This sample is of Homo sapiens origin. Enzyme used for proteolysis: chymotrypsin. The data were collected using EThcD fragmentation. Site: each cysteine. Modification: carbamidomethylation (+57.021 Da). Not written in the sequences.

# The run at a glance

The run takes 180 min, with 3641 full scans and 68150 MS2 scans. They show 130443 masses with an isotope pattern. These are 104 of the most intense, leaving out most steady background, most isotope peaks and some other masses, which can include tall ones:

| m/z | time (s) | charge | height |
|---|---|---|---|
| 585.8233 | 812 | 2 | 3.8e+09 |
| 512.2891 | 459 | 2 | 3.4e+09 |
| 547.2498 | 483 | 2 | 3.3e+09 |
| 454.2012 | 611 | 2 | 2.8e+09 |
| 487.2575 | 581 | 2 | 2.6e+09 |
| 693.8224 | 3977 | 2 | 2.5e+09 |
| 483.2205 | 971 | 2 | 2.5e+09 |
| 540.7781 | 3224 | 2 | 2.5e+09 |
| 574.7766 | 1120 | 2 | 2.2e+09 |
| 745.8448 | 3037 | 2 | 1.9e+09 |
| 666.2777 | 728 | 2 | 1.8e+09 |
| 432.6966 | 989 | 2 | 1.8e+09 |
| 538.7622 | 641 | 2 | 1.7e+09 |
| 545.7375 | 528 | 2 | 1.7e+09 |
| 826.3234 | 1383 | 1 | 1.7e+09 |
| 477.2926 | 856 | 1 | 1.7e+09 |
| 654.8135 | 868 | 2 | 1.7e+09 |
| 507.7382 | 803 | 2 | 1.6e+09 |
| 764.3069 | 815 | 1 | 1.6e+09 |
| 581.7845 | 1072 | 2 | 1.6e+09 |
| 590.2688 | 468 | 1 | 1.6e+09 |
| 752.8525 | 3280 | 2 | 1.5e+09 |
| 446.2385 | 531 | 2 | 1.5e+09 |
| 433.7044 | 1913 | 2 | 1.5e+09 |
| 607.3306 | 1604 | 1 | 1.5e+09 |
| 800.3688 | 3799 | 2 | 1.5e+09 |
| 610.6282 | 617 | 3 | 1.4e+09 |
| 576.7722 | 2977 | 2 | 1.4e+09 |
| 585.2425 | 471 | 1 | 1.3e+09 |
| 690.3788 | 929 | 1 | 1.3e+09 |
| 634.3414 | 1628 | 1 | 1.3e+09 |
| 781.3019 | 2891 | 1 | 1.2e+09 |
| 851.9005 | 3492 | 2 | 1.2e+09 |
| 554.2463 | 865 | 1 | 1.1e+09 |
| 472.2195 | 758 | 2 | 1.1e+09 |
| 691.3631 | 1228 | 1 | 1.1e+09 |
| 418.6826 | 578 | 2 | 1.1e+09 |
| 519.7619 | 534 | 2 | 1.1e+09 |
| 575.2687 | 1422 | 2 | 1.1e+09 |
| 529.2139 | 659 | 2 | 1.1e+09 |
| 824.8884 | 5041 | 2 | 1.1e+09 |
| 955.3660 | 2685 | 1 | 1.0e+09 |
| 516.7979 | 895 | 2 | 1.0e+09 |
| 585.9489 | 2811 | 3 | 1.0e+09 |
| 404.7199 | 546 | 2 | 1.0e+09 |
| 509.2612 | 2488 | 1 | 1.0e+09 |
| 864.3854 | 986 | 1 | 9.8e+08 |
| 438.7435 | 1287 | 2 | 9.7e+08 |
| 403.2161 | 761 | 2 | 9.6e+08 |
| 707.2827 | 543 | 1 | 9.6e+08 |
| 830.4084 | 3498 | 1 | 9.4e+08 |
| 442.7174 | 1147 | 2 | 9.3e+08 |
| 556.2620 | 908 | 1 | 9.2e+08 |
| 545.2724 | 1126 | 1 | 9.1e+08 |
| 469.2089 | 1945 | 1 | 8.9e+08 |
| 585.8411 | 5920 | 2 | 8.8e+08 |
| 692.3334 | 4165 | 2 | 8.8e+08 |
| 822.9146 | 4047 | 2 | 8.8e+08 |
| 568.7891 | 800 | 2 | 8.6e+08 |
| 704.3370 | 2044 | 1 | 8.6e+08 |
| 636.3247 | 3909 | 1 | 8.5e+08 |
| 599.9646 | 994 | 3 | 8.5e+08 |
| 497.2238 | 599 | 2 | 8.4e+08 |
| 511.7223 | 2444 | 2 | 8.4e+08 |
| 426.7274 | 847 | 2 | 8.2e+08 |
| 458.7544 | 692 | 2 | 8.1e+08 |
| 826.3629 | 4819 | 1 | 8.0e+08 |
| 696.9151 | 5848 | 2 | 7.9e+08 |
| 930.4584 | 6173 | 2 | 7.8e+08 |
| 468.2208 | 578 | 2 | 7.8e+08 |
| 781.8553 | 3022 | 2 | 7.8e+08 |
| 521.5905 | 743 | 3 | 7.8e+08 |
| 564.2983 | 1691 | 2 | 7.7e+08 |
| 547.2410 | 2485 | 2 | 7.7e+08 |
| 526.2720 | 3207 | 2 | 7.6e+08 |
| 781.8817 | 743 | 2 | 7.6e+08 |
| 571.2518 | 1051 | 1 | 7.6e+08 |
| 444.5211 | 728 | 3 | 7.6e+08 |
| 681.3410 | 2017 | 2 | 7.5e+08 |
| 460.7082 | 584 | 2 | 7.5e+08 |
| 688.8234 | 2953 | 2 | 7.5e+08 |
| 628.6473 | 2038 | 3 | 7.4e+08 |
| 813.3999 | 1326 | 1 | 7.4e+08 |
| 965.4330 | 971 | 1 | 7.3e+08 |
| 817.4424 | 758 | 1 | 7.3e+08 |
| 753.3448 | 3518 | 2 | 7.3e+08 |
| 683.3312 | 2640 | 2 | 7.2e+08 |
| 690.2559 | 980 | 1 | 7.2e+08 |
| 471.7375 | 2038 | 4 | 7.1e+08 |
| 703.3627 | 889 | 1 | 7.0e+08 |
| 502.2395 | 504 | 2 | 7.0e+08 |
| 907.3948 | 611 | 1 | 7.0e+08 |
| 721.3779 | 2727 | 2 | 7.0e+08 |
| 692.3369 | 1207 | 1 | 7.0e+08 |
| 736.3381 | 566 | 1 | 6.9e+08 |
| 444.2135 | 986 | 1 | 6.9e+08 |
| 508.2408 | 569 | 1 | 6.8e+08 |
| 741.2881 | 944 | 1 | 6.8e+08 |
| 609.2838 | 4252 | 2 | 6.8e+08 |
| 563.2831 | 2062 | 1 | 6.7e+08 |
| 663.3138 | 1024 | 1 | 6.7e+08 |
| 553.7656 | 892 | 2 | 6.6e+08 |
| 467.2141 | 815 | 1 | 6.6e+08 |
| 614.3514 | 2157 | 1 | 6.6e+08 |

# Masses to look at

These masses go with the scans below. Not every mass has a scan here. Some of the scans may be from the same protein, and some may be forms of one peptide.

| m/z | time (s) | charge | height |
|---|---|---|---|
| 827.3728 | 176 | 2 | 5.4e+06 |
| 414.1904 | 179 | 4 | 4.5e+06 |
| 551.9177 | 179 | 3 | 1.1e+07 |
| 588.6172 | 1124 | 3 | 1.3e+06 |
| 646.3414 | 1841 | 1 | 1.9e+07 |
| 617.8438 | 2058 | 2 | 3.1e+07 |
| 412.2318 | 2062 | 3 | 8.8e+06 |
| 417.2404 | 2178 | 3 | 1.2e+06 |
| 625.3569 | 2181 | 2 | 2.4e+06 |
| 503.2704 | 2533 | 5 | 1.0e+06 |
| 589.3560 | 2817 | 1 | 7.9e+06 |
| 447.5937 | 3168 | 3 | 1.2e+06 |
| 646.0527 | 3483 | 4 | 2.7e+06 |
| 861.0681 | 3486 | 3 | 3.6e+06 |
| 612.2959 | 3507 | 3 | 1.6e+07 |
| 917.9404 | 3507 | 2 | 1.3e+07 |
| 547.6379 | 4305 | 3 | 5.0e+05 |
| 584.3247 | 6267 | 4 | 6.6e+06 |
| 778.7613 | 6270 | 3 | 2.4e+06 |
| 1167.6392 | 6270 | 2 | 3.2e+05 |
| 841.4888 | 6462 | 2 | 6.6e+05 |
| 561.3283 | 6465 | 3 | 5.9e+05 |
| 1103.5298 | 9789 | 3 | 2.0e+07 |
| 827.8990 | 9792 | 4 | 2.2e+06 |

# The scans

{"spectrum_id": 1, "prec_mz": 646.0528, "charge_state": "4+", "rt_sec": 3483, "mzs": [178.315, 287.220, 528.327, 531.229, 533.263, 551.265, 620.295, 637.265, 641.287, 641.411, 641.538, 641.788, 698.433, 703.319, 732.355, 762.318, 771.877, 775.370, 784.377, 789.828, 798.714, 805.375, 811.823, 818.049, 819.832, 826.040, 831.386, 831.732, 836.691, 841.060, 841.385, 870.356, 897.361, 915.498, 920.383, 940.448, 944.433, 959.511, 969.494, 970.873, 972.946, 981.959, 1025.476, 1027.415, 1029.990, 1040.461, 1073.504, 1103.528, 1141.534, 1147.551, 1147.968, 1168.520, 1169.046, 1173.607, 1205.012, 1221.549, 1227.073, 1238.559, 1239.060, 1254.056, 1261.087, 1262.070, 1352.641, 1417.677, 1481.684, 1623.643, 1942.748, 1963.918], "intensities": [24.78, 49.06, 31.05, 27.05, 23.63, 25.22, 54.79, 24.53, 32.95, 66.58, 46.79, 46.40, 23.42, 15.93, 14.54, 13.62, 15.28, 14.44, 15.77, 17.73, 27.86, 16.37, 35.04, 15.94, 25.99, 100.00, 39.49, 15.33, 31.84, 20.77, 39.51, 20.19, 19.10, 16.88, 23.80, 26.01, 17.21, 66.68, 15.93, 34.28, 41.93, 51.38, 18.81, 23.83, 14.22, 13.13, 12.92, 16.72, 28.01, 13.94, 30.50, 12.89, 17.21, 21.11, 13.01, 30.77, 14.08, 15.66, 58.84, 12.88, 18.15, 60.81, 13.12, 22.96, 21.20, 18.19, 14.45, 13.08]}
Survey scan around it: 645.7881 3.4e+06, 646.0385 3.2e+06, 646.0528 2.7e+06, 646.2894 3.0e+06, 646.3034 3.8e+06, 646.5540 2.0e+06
Proposed peptide: NNMRSQYEQLAEQNRKDAEAW
Match confidence: confident, 99%
Next best: none found
Protein: Keratin, type I cytoskeletal 10 (KRT10, P13645) (or a close relative), a common contaminant
Fragment ions: 533.263 c(4), 551.265 z(9)++, 620.295 c(5), 703.319 z(6), 771.877 z(13)++, 798.714 c(20)+++, 805.375 c(13)++, 940.448 c(15)++, 981.959 z(16)++, 1025.476 z(17)++, 1040.461 c(8), 1103.528 z(18)++, 1168.520 c(9), 1169.046 z(19)++, 1352.641 c(11), 1481.684 c(12), 1963.918 z(16)+H

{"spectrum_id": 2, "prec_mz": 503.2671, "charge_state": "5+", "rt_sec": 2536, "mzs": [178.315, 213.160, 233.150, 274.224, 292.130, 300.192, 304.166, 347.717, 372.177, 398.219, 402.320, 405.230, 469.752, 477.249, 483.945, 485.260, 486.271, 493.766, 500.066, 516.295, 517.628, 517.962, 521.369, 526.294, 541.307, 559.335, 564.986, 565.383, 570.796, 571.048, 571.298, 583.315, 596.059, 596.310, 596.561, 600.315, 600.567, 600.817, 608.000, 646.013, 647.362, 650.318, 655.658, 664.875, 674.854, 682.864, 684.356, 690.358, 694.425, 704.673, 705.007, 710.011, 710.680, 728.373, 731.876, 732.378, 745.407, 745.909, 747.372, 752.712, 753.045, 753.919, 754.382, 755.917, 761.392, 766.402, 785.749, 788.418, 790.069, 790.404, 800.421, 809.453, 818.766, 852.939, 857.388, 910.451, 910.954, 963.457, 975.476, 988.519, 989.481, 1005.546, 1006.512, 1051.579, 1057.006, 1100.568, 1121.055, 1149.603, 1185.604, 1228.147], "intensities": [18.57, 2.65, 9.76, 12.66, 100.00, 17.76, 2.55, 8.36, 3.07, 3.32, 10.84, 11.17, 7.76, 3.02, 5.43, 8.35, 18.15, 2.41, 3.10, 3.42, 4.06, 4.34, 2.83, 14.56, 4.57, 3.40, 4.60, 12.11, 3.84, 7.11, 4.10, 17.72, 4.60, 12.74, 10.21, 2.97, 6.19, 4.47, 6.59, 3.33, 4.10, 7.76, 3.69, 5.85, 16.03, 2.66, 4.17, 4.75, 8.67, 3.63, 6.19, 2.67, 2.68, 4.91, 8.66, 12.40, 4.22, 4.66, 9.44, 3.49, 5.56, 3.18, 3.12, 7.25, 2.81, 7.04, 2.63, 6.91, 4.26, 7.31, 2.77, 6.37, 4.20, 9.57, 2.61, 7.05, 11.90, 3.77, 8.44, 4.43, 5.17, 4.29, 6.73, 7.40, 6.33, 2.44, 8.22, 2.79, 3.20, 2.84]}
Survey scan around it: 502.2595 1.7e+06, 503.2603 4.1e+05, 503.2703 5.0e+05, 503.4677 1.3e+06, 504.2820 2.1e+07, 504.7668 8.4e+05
Proposed peptide: KKKYEDEINKRTAAENDFVTL
Match confidence: confident, 99%
Next best: none found
Protein: Keratin, type II cytoskeletal 2 epidermal (KRT2, P35908) (or a close relative), a common contaminant
Fragment ions: 233.150 y(2), 274.224 c(2), 347.717 c(5)++, 402.320 c(3), 405.230 c(6)++, 469.752 c(7)++, 483.945 c(11)+++, 517.628 c(12)+++, 517.962 c(12)+++ isotope, 526.294 c(8)++, 541.307 c(13)+++, 564.986 c(14)+++, 565.383 c(4), 583.315 c(9)++, 608.000 c(15)+++, 646.013 c(16)+++, 647.362 c(10)++, 650.318 z(17)+++, 655.658 y(17)+++, 674.854 z(12)++, 682.864 y(12)++, 684.356 c(17)+++, 694.425 c(5), 704.673 z(18)+++, 705.007 z(18)+++ isotope, 710.011 y(18)+++, 731.876 z(13)++, 732.378 z(13)++ isotope, 747.372 z(19)+++, 752.712 y(19)+++, 753.045 y(19)+++ isotope, 766.402 c(19)+++, 788.418 z(14)++, 790.069 z(20)+++, 790.404 z(20)+++ isotope, 809.453 c(6), 852.939 z(15)++, 910.451 z(16)++, 910.954 z(16)++ isotope, 963.457 z(9), 1051.579 c(8)

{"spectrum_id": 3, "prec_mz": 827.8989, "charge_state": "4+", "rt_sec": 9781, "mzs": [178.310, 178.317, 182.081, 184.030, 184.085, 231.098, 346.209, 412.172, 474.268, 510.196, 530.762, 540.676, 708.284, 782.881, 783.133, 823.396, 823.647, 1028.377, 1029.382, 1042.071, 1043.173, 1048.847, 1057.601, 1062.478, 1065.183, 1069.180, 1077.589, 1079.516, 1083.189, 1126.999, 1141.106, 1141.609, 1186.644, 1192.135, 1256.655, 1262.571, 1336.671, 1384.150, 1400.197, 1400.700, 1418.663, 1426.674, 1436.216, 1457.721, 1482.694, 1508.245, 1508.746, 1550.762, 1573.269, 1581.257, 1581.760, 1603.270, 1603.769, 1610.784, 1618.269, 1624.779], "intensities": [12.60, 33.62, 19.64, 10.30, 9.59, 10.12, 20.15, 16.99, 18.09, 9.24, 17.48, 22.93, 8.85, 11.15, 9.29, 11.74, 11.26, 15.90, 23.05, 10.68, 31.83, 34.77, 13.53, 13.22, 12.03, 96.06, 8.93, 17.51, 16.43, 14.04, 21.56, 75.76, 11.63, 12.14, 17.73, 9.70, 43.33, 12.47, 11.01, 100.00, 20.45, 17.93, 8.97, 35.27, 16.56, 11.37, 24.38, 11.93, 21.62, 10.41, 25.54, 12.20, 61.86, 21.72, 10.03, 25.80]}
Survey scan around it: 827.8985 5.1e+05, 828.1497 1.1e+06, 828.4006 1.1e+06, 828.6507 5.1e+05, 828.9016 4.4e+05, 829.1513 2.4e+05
Proposed peptide: SQIQAQISALEEQLQQIRAETECQNTEY
Match confidence: confident, 99%
Next best: none found
Protein: Keratin, type I cytoskeletal 10 (KRT10, P13645) (or a close relative), a common contaminant
Fragment ions: 182.081 y(1), 231.098 int ET, 346.209 c(3), 412.172 y(3), 474.268 c(4), 510.196 z(4), 823.396 prec-H2O++++, 823.647 prec-NH3++++, 1028.377 z(8), 1029.382 z(8)+H, 1057.601 c(10), 1062.478 z(17)++, 1126.999 z(18)++, 1141.609 c(20)++, 1186.644 c(11), 1192.135 c(21)++, 1256.655 c(22)++, 1262.571 z(21)++, 1336.671 c(23)++, 1400.700 c(24)++, 1418.663 z(24)++, 1426.674 y(24)++, 1457.721 c(25)++, 1482.694 z(25)++, 1508.245 c(26)++, 1508.746 c(26)++ isotope, 1603.270 z(27)++

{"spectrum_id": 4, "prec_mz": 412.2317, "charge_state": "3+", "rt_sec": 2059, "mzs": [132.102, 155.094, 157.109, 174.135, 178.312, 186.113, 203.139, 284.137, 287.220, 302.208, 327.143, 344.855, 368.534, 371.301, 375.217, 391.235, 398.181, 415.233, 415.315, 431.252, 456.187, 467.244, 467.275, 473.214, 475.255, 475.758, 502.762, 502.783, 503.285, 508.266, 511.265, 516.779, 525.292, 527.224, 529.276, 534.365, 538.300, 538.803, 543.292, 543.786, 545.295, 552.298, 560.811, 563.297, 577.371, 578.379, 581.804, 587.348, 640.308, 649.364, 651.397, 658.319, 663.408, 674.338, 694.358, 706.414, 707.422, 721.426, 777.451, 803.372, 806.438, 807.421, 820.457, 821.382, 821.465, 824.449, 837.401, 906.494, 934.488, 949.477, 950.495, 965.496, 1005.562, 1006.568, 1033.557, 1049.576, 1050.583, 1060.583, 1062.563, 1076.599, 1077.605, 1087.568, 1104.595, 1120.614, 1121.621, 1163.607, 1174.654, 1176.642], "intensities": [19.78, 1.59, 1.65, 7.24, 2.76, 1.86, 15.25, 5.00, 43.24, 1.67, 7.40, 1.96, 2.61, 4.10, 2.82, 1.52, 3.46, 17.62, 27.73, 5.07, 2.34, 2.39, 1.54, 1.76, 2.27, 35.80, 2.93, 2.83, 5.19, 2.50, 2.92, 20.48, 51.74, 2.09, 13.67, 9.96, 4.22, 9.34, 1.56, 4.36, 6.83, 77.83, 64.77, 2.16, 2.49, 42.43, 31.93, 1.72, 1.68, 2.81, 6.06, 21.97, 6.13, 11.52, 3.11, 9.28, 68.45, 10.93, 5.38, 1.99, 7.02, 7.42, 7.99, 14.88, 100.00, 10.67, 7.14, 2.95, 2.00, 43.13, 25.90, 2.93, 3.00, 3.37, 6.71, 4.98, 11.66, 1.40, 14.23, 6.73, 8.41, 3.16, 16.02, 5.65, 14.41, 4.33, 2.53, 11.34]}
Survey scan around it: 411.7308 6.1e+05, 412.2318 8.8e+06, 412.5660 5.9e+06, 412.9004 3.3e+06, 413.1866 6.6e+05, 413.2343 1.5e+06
Proposed peptide: RLKYENEVAL
Match confidence: confident, 99%
Next best: none found
Protein: Keratin, type I cytoskeletal 10 (KRT10, P13645) (or a close relative), a common contaminant
Fragment ions: 132.102 y(1), 174.135 c(1), 203.139 y(2), 287.220 c(2), 302.208 y(3), 415.233 z(4), 415.315 c(3), 431.252 y(4), 467.244 b(7)++, 475.758 c(7)++, 508.266 b(8)-NH3++, 516.779 b(8)++, 525.292 c(8)++, 529.276 z(5), 543.292 b(9)-H2O++, 543.786 b(9)-NH3++, 545.295 y(5), 552.298 b(9)++, 560.811 c(9)++, 577.371 c(4)-H, 578.379 c(4), 658.319 z(6), 674.338 y(6), 706.414 c(5)-H, 707.422 c(5), 820.457 c(6)-H, 821.382 z(7), 821.465 c(6), 837.401 y(7), 949.477 z(8), 965.496 y(8), 1049.576 c(8), 1062.563 z(9), 1120.614 c(9)

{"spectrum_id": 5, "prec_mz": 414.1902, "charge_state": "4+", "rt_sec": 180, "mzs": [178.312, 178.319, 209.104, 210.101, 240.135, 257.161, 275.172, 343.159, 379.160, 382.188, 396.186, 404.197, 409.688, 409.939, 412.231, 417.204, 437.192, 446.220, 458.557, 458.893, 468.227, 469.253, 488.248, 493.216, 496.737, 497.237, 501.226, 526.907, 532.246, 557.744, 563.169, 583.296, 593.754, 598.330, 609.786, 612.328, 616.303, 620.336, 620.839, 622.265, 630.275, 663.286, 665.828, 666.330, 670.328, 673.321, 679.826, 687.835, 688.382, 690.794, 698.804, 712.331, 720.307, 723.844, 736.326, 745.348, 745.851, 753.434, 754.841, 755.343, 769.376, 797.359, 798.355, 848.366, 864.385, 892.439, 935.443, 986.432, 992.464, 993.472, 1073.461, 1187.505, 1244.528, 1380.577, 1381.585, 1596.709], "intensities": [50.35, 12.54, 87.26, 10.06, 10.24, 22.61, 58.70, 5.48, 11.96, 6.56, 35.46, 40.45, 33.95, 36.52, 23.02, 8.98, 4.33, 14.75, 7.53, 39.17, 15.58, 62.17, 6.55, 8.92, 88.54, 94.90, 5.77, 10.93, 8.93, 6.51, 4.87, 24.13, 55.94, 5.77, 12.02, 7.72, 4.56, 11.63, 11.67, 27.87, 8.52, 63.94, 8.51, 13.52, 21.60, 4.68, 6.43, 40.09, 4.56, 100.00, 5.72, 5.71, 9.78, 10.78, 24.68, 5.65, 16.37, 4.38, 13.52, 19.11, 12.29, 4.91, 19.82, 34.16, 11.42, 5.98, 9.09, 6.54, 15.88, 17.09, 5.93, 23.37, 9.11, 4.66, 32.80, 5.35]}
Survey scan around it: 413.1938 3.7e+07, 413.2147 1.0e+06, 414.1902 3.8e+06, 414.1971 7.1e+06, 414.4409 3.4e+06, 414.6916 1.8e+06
Proposed peptide: EKHGNSHQGEPRDY
Match confidence: confident, 99%
Next best: none found
Protein: Keratin, type I cytoskeletal 10 (KRT10, P13645) (or a close relative), a common contaminant
Fragment ions: 240.135 b(2)-H2O, 275.172 c(2), 404.197 c(7)++, 409.688 prec-H2O++++, 409.939 prec-H2O++++ isotope, 412.231 c(3), 437.192 z(3), 458.893 c(12)+++, 468.227 c(8)++, 469.253 c(4), 493.216 z(8)++, 496.737 c(9)++, 497.237 c(13)+++, 501.226 y(8)++, 532.246 y(4)-H2O, 583.296 c(5), 593.754 z(10)++, 609.786 c(11)++, 622.265 z(11)++, 630.275 y(11)++, 663.286 z(5), 670.328 c(6), 687.835 c(12)++, 690.794 z(12)++, 698.804 y(12)++, 720.307 z(6), 736.326 y(6), 745.348 c(13)++, 754.841 z(13)++, 755.343 z(13)++ isotope, 848.366 z(7), 864.385 y(7), 935.443 c(8), 986.432 z(8)+H, 992.464 c(9), 993.472 c(9) isotope, 1073.461 z(9)+H, 1187.505 z(10)+H, 1244.528 z(11)+H, 1380.577 z(12), 1381.585 z(12)+H

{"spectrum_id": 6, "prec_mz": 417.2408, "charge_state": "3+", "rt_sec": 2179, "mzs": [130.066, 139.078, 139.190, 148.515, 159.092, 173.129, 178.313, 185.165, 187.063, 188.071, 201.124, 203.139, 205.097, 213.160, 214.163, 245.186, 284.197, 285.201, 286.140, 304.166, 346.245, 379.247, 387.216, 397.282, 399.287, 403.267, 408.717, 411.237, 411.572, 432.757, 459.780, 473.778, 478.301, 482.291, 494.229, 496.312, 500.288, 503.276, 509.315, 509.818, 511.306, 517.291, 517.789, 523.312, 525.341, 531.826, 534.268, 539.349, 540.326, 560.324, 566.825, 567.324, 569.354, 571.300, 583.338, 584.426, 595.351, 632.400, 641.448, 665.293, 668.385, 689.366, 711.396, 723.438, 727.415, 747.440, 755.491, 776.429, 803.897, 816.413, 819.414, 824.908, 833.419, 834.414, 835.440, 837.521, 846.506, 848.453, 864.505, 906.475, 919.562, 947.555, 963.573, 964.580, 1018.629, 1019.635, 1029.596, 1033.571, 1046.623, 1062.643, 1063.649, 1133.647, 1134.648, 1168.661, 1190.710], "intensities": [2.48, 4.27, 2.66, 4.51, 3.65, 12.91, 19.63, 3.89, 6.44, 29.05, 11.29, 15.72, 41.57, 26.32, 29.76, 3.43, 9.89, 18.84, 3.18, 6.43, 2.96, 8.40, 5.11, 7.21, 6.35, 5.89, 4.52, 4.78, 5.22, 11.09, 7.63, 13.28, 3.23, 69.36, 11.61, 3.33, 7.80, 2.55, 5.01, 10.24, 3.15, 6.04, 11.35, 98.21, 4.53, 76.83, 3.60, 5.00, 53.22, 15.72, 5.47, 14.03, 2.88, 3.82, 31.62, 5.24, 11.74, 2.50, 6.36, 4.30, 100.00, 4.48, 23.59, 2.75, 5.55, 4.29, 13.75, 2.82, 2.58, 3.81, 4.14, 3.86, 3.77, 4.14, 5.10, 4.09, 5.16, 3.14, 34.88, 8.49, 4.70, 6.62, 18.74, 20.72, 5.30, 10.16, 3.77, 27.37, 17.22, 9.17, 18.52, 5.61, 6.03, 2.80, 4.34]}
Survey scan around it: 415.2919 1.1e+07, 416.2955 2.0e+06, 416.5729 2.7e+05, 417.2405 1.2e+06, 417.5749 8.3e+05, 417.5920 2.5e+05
Proposed peptide: TVKGHQVPVVW
Match confidence: confident, 99%
Next best: none found
Protein: Inter-alpha-trypsin inhibitor heavy chain H5 (ITIH5, Q86UX2)
Fragment ions: 159.092 imm W, 173.129 a(2), 201.124 b(2), 205.097 y(1), 304.166 y(2), 346.245 c(3), 387.216 z(3), 403.267 c(4), 411.237 prec-H2O+++, 411.572 prec-H2O+++ isotope, 432.757 c(8)++, 473.778 b(9)++, 482.291 c(9)++, 500.288 y(4), 517.291 z(9)++, 523.312 b(10)++, 531.826 c(10)++, 540.326 c(5), 566.825 z(10)++, 583.338 z(5), 668.385 c(6), 711.396 z(6), 727.415 y(6), 848.453 z(7), 864.505 c(8), 963.573 c(9), 964.580 c(9) isotope, 1033.571 z(9), 1062.643 c(10), 1133.647 z(10)+H, 1134.648 z(10)+H isotope

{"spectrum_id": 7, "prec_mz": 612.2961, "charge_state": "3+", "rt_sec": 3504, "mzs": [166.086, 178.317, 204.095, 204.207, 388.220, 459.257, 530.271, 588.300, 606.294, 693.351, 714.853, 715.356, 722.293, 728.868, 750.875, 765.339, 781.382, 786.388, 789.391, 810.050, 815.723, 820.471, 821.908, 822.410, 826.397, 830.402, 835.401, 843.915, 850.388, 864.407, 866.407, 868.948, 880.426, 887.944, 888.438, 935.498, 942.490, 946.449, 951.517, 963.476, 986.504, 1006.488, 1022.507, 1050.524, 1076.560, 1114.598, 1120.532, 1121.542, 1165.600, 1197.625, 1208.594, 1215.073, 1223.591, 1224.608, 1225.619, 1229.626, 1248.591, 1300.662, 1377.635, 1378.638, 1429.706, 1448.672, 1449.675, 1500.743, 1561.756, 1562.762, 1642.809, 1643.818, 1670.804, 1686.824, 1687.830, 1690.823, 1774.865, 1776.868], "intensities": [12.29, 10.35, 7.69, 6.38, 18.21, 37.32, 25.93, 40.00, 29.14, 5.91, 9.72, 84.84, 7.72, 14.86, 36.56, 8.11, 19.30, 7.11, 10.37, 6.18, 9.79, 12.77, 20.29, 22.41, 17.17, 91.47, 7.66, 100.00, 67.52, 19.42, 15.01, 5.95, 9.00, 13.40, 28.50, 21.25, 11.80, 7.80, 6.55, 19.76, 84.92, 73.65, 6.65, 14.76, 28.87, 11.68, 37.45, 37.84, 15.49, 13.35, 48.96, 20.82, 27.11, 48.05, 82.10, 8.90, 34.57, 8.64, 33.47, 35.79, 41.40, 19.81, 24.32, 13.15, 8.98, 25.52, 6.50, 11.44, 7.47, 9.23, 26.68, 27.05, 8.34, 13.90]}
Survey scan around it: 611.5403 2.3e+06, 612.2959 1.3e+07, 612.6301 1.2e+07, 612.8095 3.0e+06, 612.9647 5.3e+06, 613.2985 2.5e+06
Proposed peptide: EQLAEQNRKDAEAWF
Match confidence: confident, 99%
Next best: none found
Protein: Keratin, type I cytoskeletal 10 (KRT10, P13645) (or a close relative), a common contaminant
Fragment ions: 166.086 y(1), 388.220 c(3), 459.257 c(4), 588.300 c(5), 606.294 prec-H2O+++, 715.356 c(12)++, 722.293 z(6), 750.875 c(13)++, 781.382 z(13)++, 789.391 y(13)++, 826.397 b(14)-H2O++, 830.402 c(7), 835.401 b(14)++, 843.915 c(14)++, 850.388 z(7), 866.407 y(7), 986.504 c(8), 1006.488 z(8), 1022.507 y(8), 1114.598 c(9), 1120.532 z(9), 1121.542 z(9)+H, 1229.626 c(10), 1248.591 z(10), 1300.662 c(11), 1377.635 z(11), 1378.638 z(11)+H, 1429.706 c(12), 1448.672 z(12), 1449.675 z(12)+H, 1500.743 c(13), 1561.756 z(13), 1562.762 z(13)+H, 1686.824 c(14), 1687.830 y(14)-H2O, 1690.823 z(14)+H

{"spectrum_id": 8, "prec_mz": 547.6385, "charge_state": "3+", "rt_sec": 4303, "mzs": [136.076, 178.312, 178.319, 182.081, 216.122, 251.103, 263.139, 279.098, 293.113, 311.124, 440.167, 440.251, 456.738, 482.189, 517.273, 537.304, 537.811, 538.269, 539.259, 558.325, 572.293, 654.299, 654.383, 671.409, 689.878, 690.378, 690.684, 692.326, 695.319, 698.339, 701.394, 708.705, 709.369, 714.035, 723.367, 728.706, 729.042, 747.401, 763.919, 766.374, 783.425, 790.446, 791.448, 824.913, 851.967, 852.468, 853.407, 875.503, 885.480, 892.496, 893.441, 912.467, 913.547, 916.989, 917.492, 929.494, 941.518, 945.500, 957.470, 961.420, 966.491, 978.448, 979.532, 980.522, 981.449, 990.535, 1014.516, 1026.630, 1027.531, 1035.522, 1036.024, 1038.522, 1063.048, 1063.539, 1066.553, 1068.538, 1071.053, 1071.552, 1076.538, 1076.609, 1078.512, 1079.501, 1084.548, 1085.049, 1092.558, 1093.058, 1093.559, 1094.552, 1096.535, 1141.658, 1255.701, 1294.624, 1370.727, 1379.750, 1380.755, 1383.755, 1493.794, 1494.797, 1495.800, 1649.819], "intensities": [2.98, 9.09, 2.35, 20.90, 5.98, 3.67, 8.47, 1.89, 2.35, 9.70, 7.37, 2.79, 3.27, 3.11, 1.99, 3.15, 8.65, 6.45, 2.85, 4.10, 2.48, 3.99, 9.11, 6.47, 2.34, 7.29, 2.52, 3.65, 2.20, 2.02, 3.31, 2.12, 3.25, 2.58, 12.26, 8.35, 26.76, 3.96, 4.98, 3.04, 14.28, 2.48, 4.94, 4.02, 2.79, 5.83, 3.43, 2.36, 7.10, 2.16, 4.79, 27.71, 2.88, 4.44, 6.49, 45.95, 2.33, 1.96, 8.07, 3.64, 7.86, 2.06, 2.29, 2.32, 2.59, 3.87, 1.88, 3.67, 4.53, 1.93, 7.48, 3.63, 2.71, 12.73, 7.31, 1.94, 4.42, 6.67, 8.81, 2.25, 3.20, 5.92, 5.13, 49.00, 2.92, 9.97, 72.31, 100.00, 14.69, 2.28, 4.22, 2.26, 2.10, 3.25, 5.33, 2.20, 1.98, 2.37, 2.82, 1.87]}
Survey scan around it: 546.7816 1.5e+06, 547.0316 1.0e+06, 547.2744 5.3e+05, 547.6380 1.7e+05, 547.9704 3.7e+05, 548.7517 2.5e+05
Proposed peptide: EITPSRVILDGGDRL
Match confidence: fairly confident, 90%
Next best: none found
Protein: Inter-alpha-trypsin inhibitor heavy chain H5 (ITIH5, Q86UX2)
Fragment ions: 440.251 b(8)-NH3++, 517.273 y(5), 701.394 c(6), 763.919 c(14)++, 913.547 c(8), 941.518 z(9), 1026.630 c(9), 1141.658 c(10), 1255.701 c(12), 1370.727 c(13), 1380.755 y(13)-H2O, 1383.755 z(13)+H

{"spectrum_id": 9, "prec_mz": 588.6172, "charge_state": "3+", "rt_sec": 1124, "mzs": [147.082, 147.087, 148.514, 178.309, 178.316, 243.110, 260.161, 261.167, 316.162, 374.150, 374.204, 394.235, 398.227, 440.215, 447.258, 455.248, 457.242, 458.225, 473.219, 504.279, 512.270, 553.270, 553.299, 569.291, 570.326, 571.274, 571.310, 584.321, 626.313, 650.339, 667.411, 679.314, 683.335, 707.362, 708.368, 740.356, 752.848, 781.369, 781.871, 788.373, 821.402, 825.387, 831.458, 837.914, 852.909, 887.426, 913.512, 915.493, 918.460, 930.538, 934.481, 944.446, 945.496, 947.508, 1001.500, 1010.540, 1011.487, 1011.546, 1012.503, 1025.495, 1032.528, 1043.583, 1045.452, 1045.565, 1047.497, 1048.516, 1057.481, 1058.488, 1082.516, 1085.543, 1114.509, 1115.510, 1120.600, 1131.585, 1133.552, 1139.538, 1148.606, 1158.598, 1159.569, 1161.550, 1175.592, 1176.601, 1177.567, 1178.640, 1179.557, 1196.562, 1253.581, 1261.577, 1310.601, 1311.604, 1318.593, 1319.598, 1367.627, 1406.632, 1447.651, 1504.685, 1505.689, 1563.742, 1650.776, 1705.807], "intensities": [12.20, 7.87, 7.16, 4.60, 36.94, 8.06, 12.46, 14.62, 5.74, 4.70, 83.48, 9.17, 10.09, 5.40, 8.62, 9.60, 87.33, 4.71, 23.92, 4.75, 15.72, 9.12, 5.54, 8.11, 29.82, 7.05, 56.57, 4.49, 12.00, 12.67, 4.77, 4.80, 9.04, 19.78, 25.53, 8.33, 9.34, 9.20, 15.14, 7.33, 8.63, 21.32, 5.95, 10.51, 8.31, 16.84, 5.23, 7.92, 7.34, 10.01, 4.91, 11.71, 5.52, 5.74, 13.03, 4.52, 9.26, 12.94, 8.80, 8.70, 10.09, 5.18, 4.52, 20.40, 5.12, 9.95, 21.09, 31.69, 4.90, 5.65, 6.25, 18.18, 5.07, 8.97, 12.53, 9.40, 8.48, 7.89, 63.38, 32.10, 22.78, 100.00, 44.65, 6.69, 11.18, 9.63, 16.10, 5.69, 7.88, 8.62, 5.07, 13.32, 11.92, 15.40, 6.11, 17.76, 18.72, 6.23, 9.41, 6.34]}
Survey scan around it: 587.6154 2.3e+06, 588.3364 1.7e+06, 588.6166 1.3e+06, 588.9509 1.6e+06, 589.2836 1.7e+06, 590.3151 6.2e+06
Proposed peptide: SRHGGGGGGFGGGGFGSRSL
Match confidence: confident, 99%
Next best: none found
Protein: Keratin, type II cytoskeletal 2 epidermal (KRT2, P35908) (or a close relative), a common contaminant
Fragment ions: 260.161 c(2)-H, 261.167 c(2), 398.227 c(3), 447.258 z(4)+H, 455.248 c(4), 504.279 z(5)+H, 512.270 c(5), 569.291 c(6), 626.313 c(7), 650.339 z(6), 683.335 c(8), 707.362 z(7), 708.368 z(7)+H, 740.356 c(9), 752.848 z(18)++, 781.871 c(18)++, 821.402 z(9), 825.387 c(19)++, 887.426 c(10), 944.446 c(11), 1025.495 z(11), 1057.481 c(13)-H, 1058.488 c(13), 1082.516 z(12), 1114.509 c(14)-H, 1115.510 c(14), 1139.538 z(13), 1196.562 z(14), 1253.581 z(15), 1261.577 c(15)-H, 1310.601 z(16), 1311.604 z(16)+H, 1318.593 c(16)-H, 1319.598 c(16), 1367.627 z(17), 1406.632 c(17), 1504.685 z(18), 1505.689 z(18)+H

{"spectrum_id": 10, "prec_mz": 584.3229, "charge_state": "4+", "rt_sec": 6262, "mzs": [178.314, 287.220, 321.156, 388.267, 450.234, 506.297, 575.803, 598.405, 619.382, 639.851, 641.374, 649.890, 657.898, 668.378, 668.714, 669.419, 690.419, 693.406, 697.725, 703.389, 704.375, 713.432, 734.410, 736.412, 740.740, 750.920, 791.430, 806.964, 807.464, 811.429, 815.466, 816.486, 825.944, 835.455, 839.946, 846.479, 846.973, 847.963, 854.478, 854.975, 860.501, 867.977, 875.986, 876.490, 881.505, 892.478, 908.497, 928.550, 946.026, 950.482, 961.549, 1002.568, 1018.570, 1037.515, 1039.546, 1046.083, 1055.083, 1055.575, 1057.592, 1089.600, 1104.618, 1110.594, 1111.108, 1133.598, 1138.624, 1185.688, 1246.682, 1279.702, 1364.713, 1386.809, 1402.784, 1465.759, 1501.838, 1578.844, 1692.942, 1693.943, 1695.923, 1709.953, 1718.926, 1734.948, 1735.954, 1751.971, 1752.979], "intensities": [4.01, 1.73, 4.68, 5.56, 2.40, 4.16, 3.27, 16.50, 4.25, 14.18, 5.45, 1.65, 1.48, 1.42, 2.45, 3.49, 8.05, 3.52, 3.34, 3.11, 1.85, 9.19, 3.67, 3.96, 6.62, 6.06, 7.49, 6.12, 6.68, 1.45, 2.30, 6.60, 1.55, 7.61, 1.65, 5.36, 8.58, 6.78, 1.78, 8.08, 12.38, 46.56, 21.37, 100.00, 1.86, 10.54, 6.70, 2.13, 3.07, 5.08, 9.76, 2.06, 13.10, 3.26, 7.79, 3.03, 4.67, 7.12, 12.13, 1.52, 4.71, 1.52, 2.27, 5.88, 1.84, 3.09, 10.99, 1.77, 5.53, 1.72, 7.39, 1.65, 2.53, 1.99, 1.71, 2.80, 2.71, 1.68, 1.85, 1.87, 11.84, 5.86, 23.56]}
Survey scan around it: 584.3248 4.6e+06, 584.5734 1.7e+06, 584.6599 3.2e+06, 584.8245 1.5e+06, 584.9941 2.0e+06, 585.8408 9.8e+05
Proposed peptide: [Gln->pyro-Glu]-QVTVGRHGDSLKEIKIEISEL
Match confidence: confident, 99%
Next best: none found
Protein: Keratin, type II cytoskeletal 2 epidermal (KRT2, P35908) (or a close relative), a common contaminant
Fragment ions: 450.234 b(5)-H2O, 575.803 c(11)++, 639.851 c(12)++, 641.374 c(6), 649.890 z(11)++, 657.898 y(11)++, 668.714 c(18)+++, 693.406 z(12)++, 697.725 c(19)+++, 703.389 y(6), 704.375 c(13)++, 736.412 z(20)+++, 740.740 c(20)+++, 750.920 z(13)++, 815.466 z(7), 835.455 c(8), 847.963 z(15)++, 881.505 c(16)++, 928.550 z(8), 946.026 c(17)++, 950.482 c(9), 1002.568 c(18)++, 1037.515 c(10), 1046.083 c(19)++, 1057.592 z(9), 1185.688 z(10), 1386.809 z(12)+H, 1501.838 z(13)+H, 1695.923 z(15)+H

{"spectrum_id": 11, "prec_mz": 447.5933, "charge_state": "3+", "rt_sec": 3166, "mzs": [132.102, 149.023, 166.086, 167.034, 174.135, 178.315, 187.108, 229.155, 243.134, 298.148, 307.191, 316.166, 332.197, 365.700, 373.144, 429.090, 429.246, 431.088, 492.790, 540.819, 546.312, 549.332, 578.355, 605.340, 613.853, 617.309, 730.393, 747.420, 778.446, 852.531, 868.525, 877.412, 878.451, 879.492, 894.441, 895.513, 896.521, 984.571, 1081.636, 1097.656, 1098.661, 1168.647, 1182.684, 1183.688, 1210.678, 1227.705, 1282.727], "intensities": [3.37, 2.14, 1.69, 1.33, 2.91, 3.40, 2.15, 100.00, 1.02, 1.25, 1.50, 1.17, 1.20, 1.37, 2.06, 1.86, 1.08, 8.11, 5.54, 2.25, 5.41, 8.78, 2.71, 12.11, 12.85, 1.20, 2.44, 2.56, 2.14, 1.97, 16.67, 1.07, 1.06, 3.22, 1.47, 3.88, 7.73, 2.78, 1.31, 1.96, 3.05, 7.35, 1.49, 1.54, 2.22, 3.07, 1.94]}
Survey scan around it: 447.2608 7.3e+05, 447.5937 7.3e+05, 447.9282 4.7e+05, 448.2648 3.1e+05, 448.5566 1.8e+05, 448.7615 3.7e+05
Proposed peptide: RRNVQALEIEL
Match confidence: leaning, 80%
Next best: none found
Protein: Keratin, type I cytoskeletal 10 (KRT10, P13645) (or a close relative), a common contaminant, if the peptide is right
Fragment ions: 132.102 y(1), 174.135 c(1), 243.134 y(2)-H2O, 492.790 c(8)++, 540.819 b(9)++, 549.332 c(9)++, 605.340 b(10)++, 613.853 c(10)++, 984.571 c(8), 1097.656 c(9), 1168.647 z(10)

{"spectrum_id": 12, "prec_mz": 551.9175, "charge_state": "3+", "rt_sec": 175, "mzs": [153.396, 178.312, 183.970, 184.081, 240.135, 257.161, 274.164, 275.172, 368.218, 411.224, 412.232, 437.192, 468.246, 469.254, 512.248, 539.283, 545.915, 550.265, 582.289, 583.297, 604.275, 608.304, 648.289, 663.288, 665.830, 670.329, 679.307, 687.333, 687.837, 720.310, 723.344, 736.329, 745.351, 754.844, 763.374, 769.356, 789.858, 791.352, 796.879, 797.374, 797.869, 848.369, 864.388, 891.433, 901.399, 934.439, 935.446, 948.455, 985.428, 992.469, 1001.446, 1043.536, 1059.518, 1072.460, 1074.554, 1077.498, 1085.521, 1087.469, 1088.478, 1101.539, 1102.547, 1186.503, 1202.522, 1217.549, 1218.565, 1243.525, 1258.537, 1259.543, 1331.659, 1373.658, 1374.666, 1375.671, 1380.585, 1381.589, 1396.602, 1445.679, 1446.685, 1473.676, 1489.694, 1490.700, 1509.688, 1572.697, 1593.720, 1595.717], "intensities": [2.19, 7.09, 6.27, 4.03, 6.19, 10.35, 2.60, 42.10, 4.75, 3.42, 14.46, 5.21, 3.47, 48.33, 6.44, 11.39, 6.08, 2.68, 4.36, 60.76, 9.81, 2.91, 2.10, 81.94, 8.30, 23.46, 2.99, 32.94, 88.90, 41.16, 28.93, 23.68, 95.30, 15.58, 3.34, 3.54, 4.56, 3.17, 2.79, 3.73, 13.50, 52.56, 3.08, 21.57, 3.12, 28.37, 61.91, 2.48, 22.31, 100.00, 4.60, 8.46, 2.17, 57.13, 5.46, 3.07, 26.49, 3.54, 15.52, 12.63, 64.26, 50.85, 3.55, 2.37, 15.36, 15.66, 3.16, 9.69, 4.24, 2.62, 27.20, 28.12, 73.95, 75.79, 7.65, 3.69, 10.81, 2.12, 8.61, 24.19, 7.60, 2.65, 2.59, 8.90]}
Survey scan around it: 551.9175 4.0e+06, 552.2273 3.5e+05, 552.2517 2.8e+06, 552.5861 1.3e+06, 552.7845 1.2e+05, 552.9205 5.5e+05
The same neutral mass as scan 5, in a different charge state and at about the same time. Shared peaks include that scan's y(6), y(7), z(3), z(5), z(6), z(7), z(12) and z(13)++.
Proposed peptide: EKHGNSHQGEPRDY
Match confidence: confident, 99%
Next best: none found
Protein: Keratin, type I cytoskeletal 10 (KRT10, P13645) (or a close relative), a common contaminant
Fragment ions: 240.135 b(2)-H2O, 274.164 c(2)-H, 275.172 c(2), 411.224 c(3)-H, 412.232 c(3), 437.192 z(3), 468.246 c(4)-H, 469.254 c(4), 545.915 prec-H2O+++, 550.265 y(4), 582.289 c(5)-H, 583.297 c(5), 663.288 z(5), 670.329 c(6), 679.307 y(5), 687.837 c(12)++, 720.310 z(6), 736.329 y(6), 745.351 c(13)++, 754.844 z(13)++, 848.369 z(7), 864.388 y(7), 901.399 b(8)-NH3, 934.439 c(8)-H, 935.446 c(8), 985.428 z(8), 992.469 c(9), 1001.446 y(8), 1072.460 z(9), 1087.469 b(10)-NH3, 1088.478 y(9), 1186.503 z(10), 1202.522 y(10), 1218.565 c(11), 1243.525 z(11), 1259.543 y(11), 1373.658 c(12)-H, 1374.666 c(12), 1375.671 c(12) isotope, 1380.585 z(12), 1381.589 z(12)+H, 1396.602 y(12), 1489.694 c(13), 1509.688 z(13)+H

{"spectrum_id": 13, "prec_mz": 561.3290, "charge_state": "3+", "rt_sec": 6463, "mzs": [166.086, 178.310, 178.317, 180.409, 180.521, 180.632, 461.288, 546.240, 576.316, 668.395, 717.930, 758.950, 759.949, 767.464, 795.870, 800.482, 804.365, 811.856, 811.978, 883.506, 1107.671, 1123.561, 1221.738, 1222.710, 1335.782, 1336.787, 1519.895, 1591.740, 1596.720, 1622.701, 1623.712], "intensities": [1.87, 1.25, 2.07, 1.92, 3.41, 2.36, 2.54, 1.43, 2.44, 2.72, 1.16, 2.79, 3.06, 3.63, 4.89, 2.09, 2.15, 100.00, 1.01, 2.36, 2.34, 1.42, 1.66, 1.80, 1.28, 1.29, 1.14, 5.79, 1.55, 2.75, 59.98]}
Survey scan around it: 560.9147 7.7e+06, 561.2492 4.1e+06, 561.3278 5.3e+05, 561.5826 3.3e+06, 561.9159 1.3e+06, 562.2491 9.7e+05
Proposed peptide: FAPKDLPPLPKNVVF
Match confidence: fairly confident, 90%
Next best: none found
Protein: Inter-alpha-trypsin inhibitor heavy chain H5 (ITIH5, Q86UX2)
Fragment ions: 166.086 y(1), 461.288 c(4), 576.316 c(5), 668.395 c(12)++, 717.930 c(13)++, 758.950 b(14)++, 759.949 z(14)++, 767.464 c(14)++, 800.482 z(7), 883.506 c(8), 1107.671 z(10), 1221.738 c(11), 1222.710 z(11), 1335.782 c(12), 1336.787 c(12) isotope, 1519.895 z(14)+H

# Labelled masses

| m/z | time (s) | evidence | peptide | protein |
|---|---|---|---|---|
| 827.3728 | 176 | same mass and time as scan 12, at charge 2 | EKHGNSHQGEPRDY | KRT10 (or a close relative), a contaminant |
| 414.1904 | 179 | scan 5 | EKHGNSHQGEPRDY | KRT10 (or a close relative), a contaminant |
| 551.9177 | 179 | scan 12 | EKHGNSHQGEPRDY | KRT10 (or a close relative), a contaminant |
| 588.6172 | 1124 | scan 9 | SRHGGGGGGFGGGGFGSRSL | KRT2 (or a close relative), a contaminant |
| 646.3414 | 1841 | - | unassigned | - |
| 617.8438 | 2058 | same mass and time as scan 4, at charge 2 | RLKYENEVAL | KRT10 (or a close relative), a contaminant |
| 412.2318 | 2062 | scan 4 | RLKYENEVAL | KRT10 (or a close relative), a contaminant |
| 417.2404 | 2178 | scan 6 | TVKGHQVPVVW | ITIH5 |
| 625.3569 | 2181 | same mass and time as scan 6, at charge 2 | TVKGHQVPVVW | ITIH5 |
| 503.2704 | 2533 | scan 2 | KKKYEDEINKRTAAENDFVTL | KRT2 (or a close relative), a contaminant |
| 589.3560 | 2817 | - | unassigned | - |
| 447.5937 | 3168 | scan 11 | RRNVQALEIEL (uncertain) | KRT10 (or a close relative), a contaminant, if the peptide is right |
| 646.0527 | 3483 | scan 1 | NNMRSQYEQLAEQNRKDAEAW | KRT10 (or a close relative), a contaminant |
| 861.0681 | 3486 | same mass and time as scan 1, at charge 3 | NNMRSQYEQLAEQNRKDAEAW | KRT10 (or a close relative), a contaminant |
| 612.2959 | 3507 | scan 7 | EQLAEQNRKDAEAWF | KRT10 (or a close relative), a contaminant |
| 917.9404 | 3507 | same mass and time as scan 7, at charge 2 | EQLAEQNRKDAEAWF | KRT10 (or a close relative), a contaminant |
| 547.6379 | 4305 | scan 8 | EITPSRVILDGGDRL | ITIH5 |
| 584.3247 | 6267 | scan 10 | [Gln->pyro-Glu]-QVTVGRHGDSLKEIKIEISEL | KRT2 (or a close relative), a contaminant |
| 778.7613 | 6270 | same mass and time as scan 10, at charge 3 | [Gln->pyro-Glu]-QVTVGRHGDSLKEIKIEISEL | KRT2 (or a close relative), a contaminant |
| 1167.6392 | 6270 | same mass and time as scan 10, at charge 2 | [Gln->pyro-Glu]-QVTVGRHGDSLKEIKIEISEL | KRT2 (or a close relative), a contaminant |
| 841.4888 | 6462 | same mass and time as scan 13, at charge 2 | FAPKDLPPLPKNVVF | ITIH5 |
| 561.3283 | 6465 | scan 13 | FAPKDLPPLPKNVVF | ITIH5 |
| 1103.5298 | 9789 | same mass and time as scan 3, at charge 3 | SQIQAQISALEEQLQQIRAETECQNTEY | KRT10 (or a close relative), a contaminant |
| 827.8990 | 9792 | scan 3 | SQIQAQISALEEQLQQIRAETECQNTEY | KRT10 (or a close relative), a contaminant |

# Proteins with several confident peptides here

- Scans 1, 3, 4, 5, 7 and 12: 5 peptides of Keratin, type I cytoskeletal 10 (KRT10, P13645), a common contaminant. These scans cover residues 183-196, 235-244, 319-340 and 405-432 of its 584 residues. Scan 11 may belong here too.
- Scans 2, 9 and 10: 3 peptides of Keratin, type II cytoskeletal 2 epidermal (KRT2, P35908), a common contaminant. These scans cover residues 44-63, 265-285 and 379-399 of its 639 residues.
- Scans 6, 8 and 13: 3 peptides of Inter-alpha-trypsin inhibitor heavy chain H5 (ITIH5, Q86UX2). These scans cover residues 284-298, 757-771 and 880-890 of its 942 residues.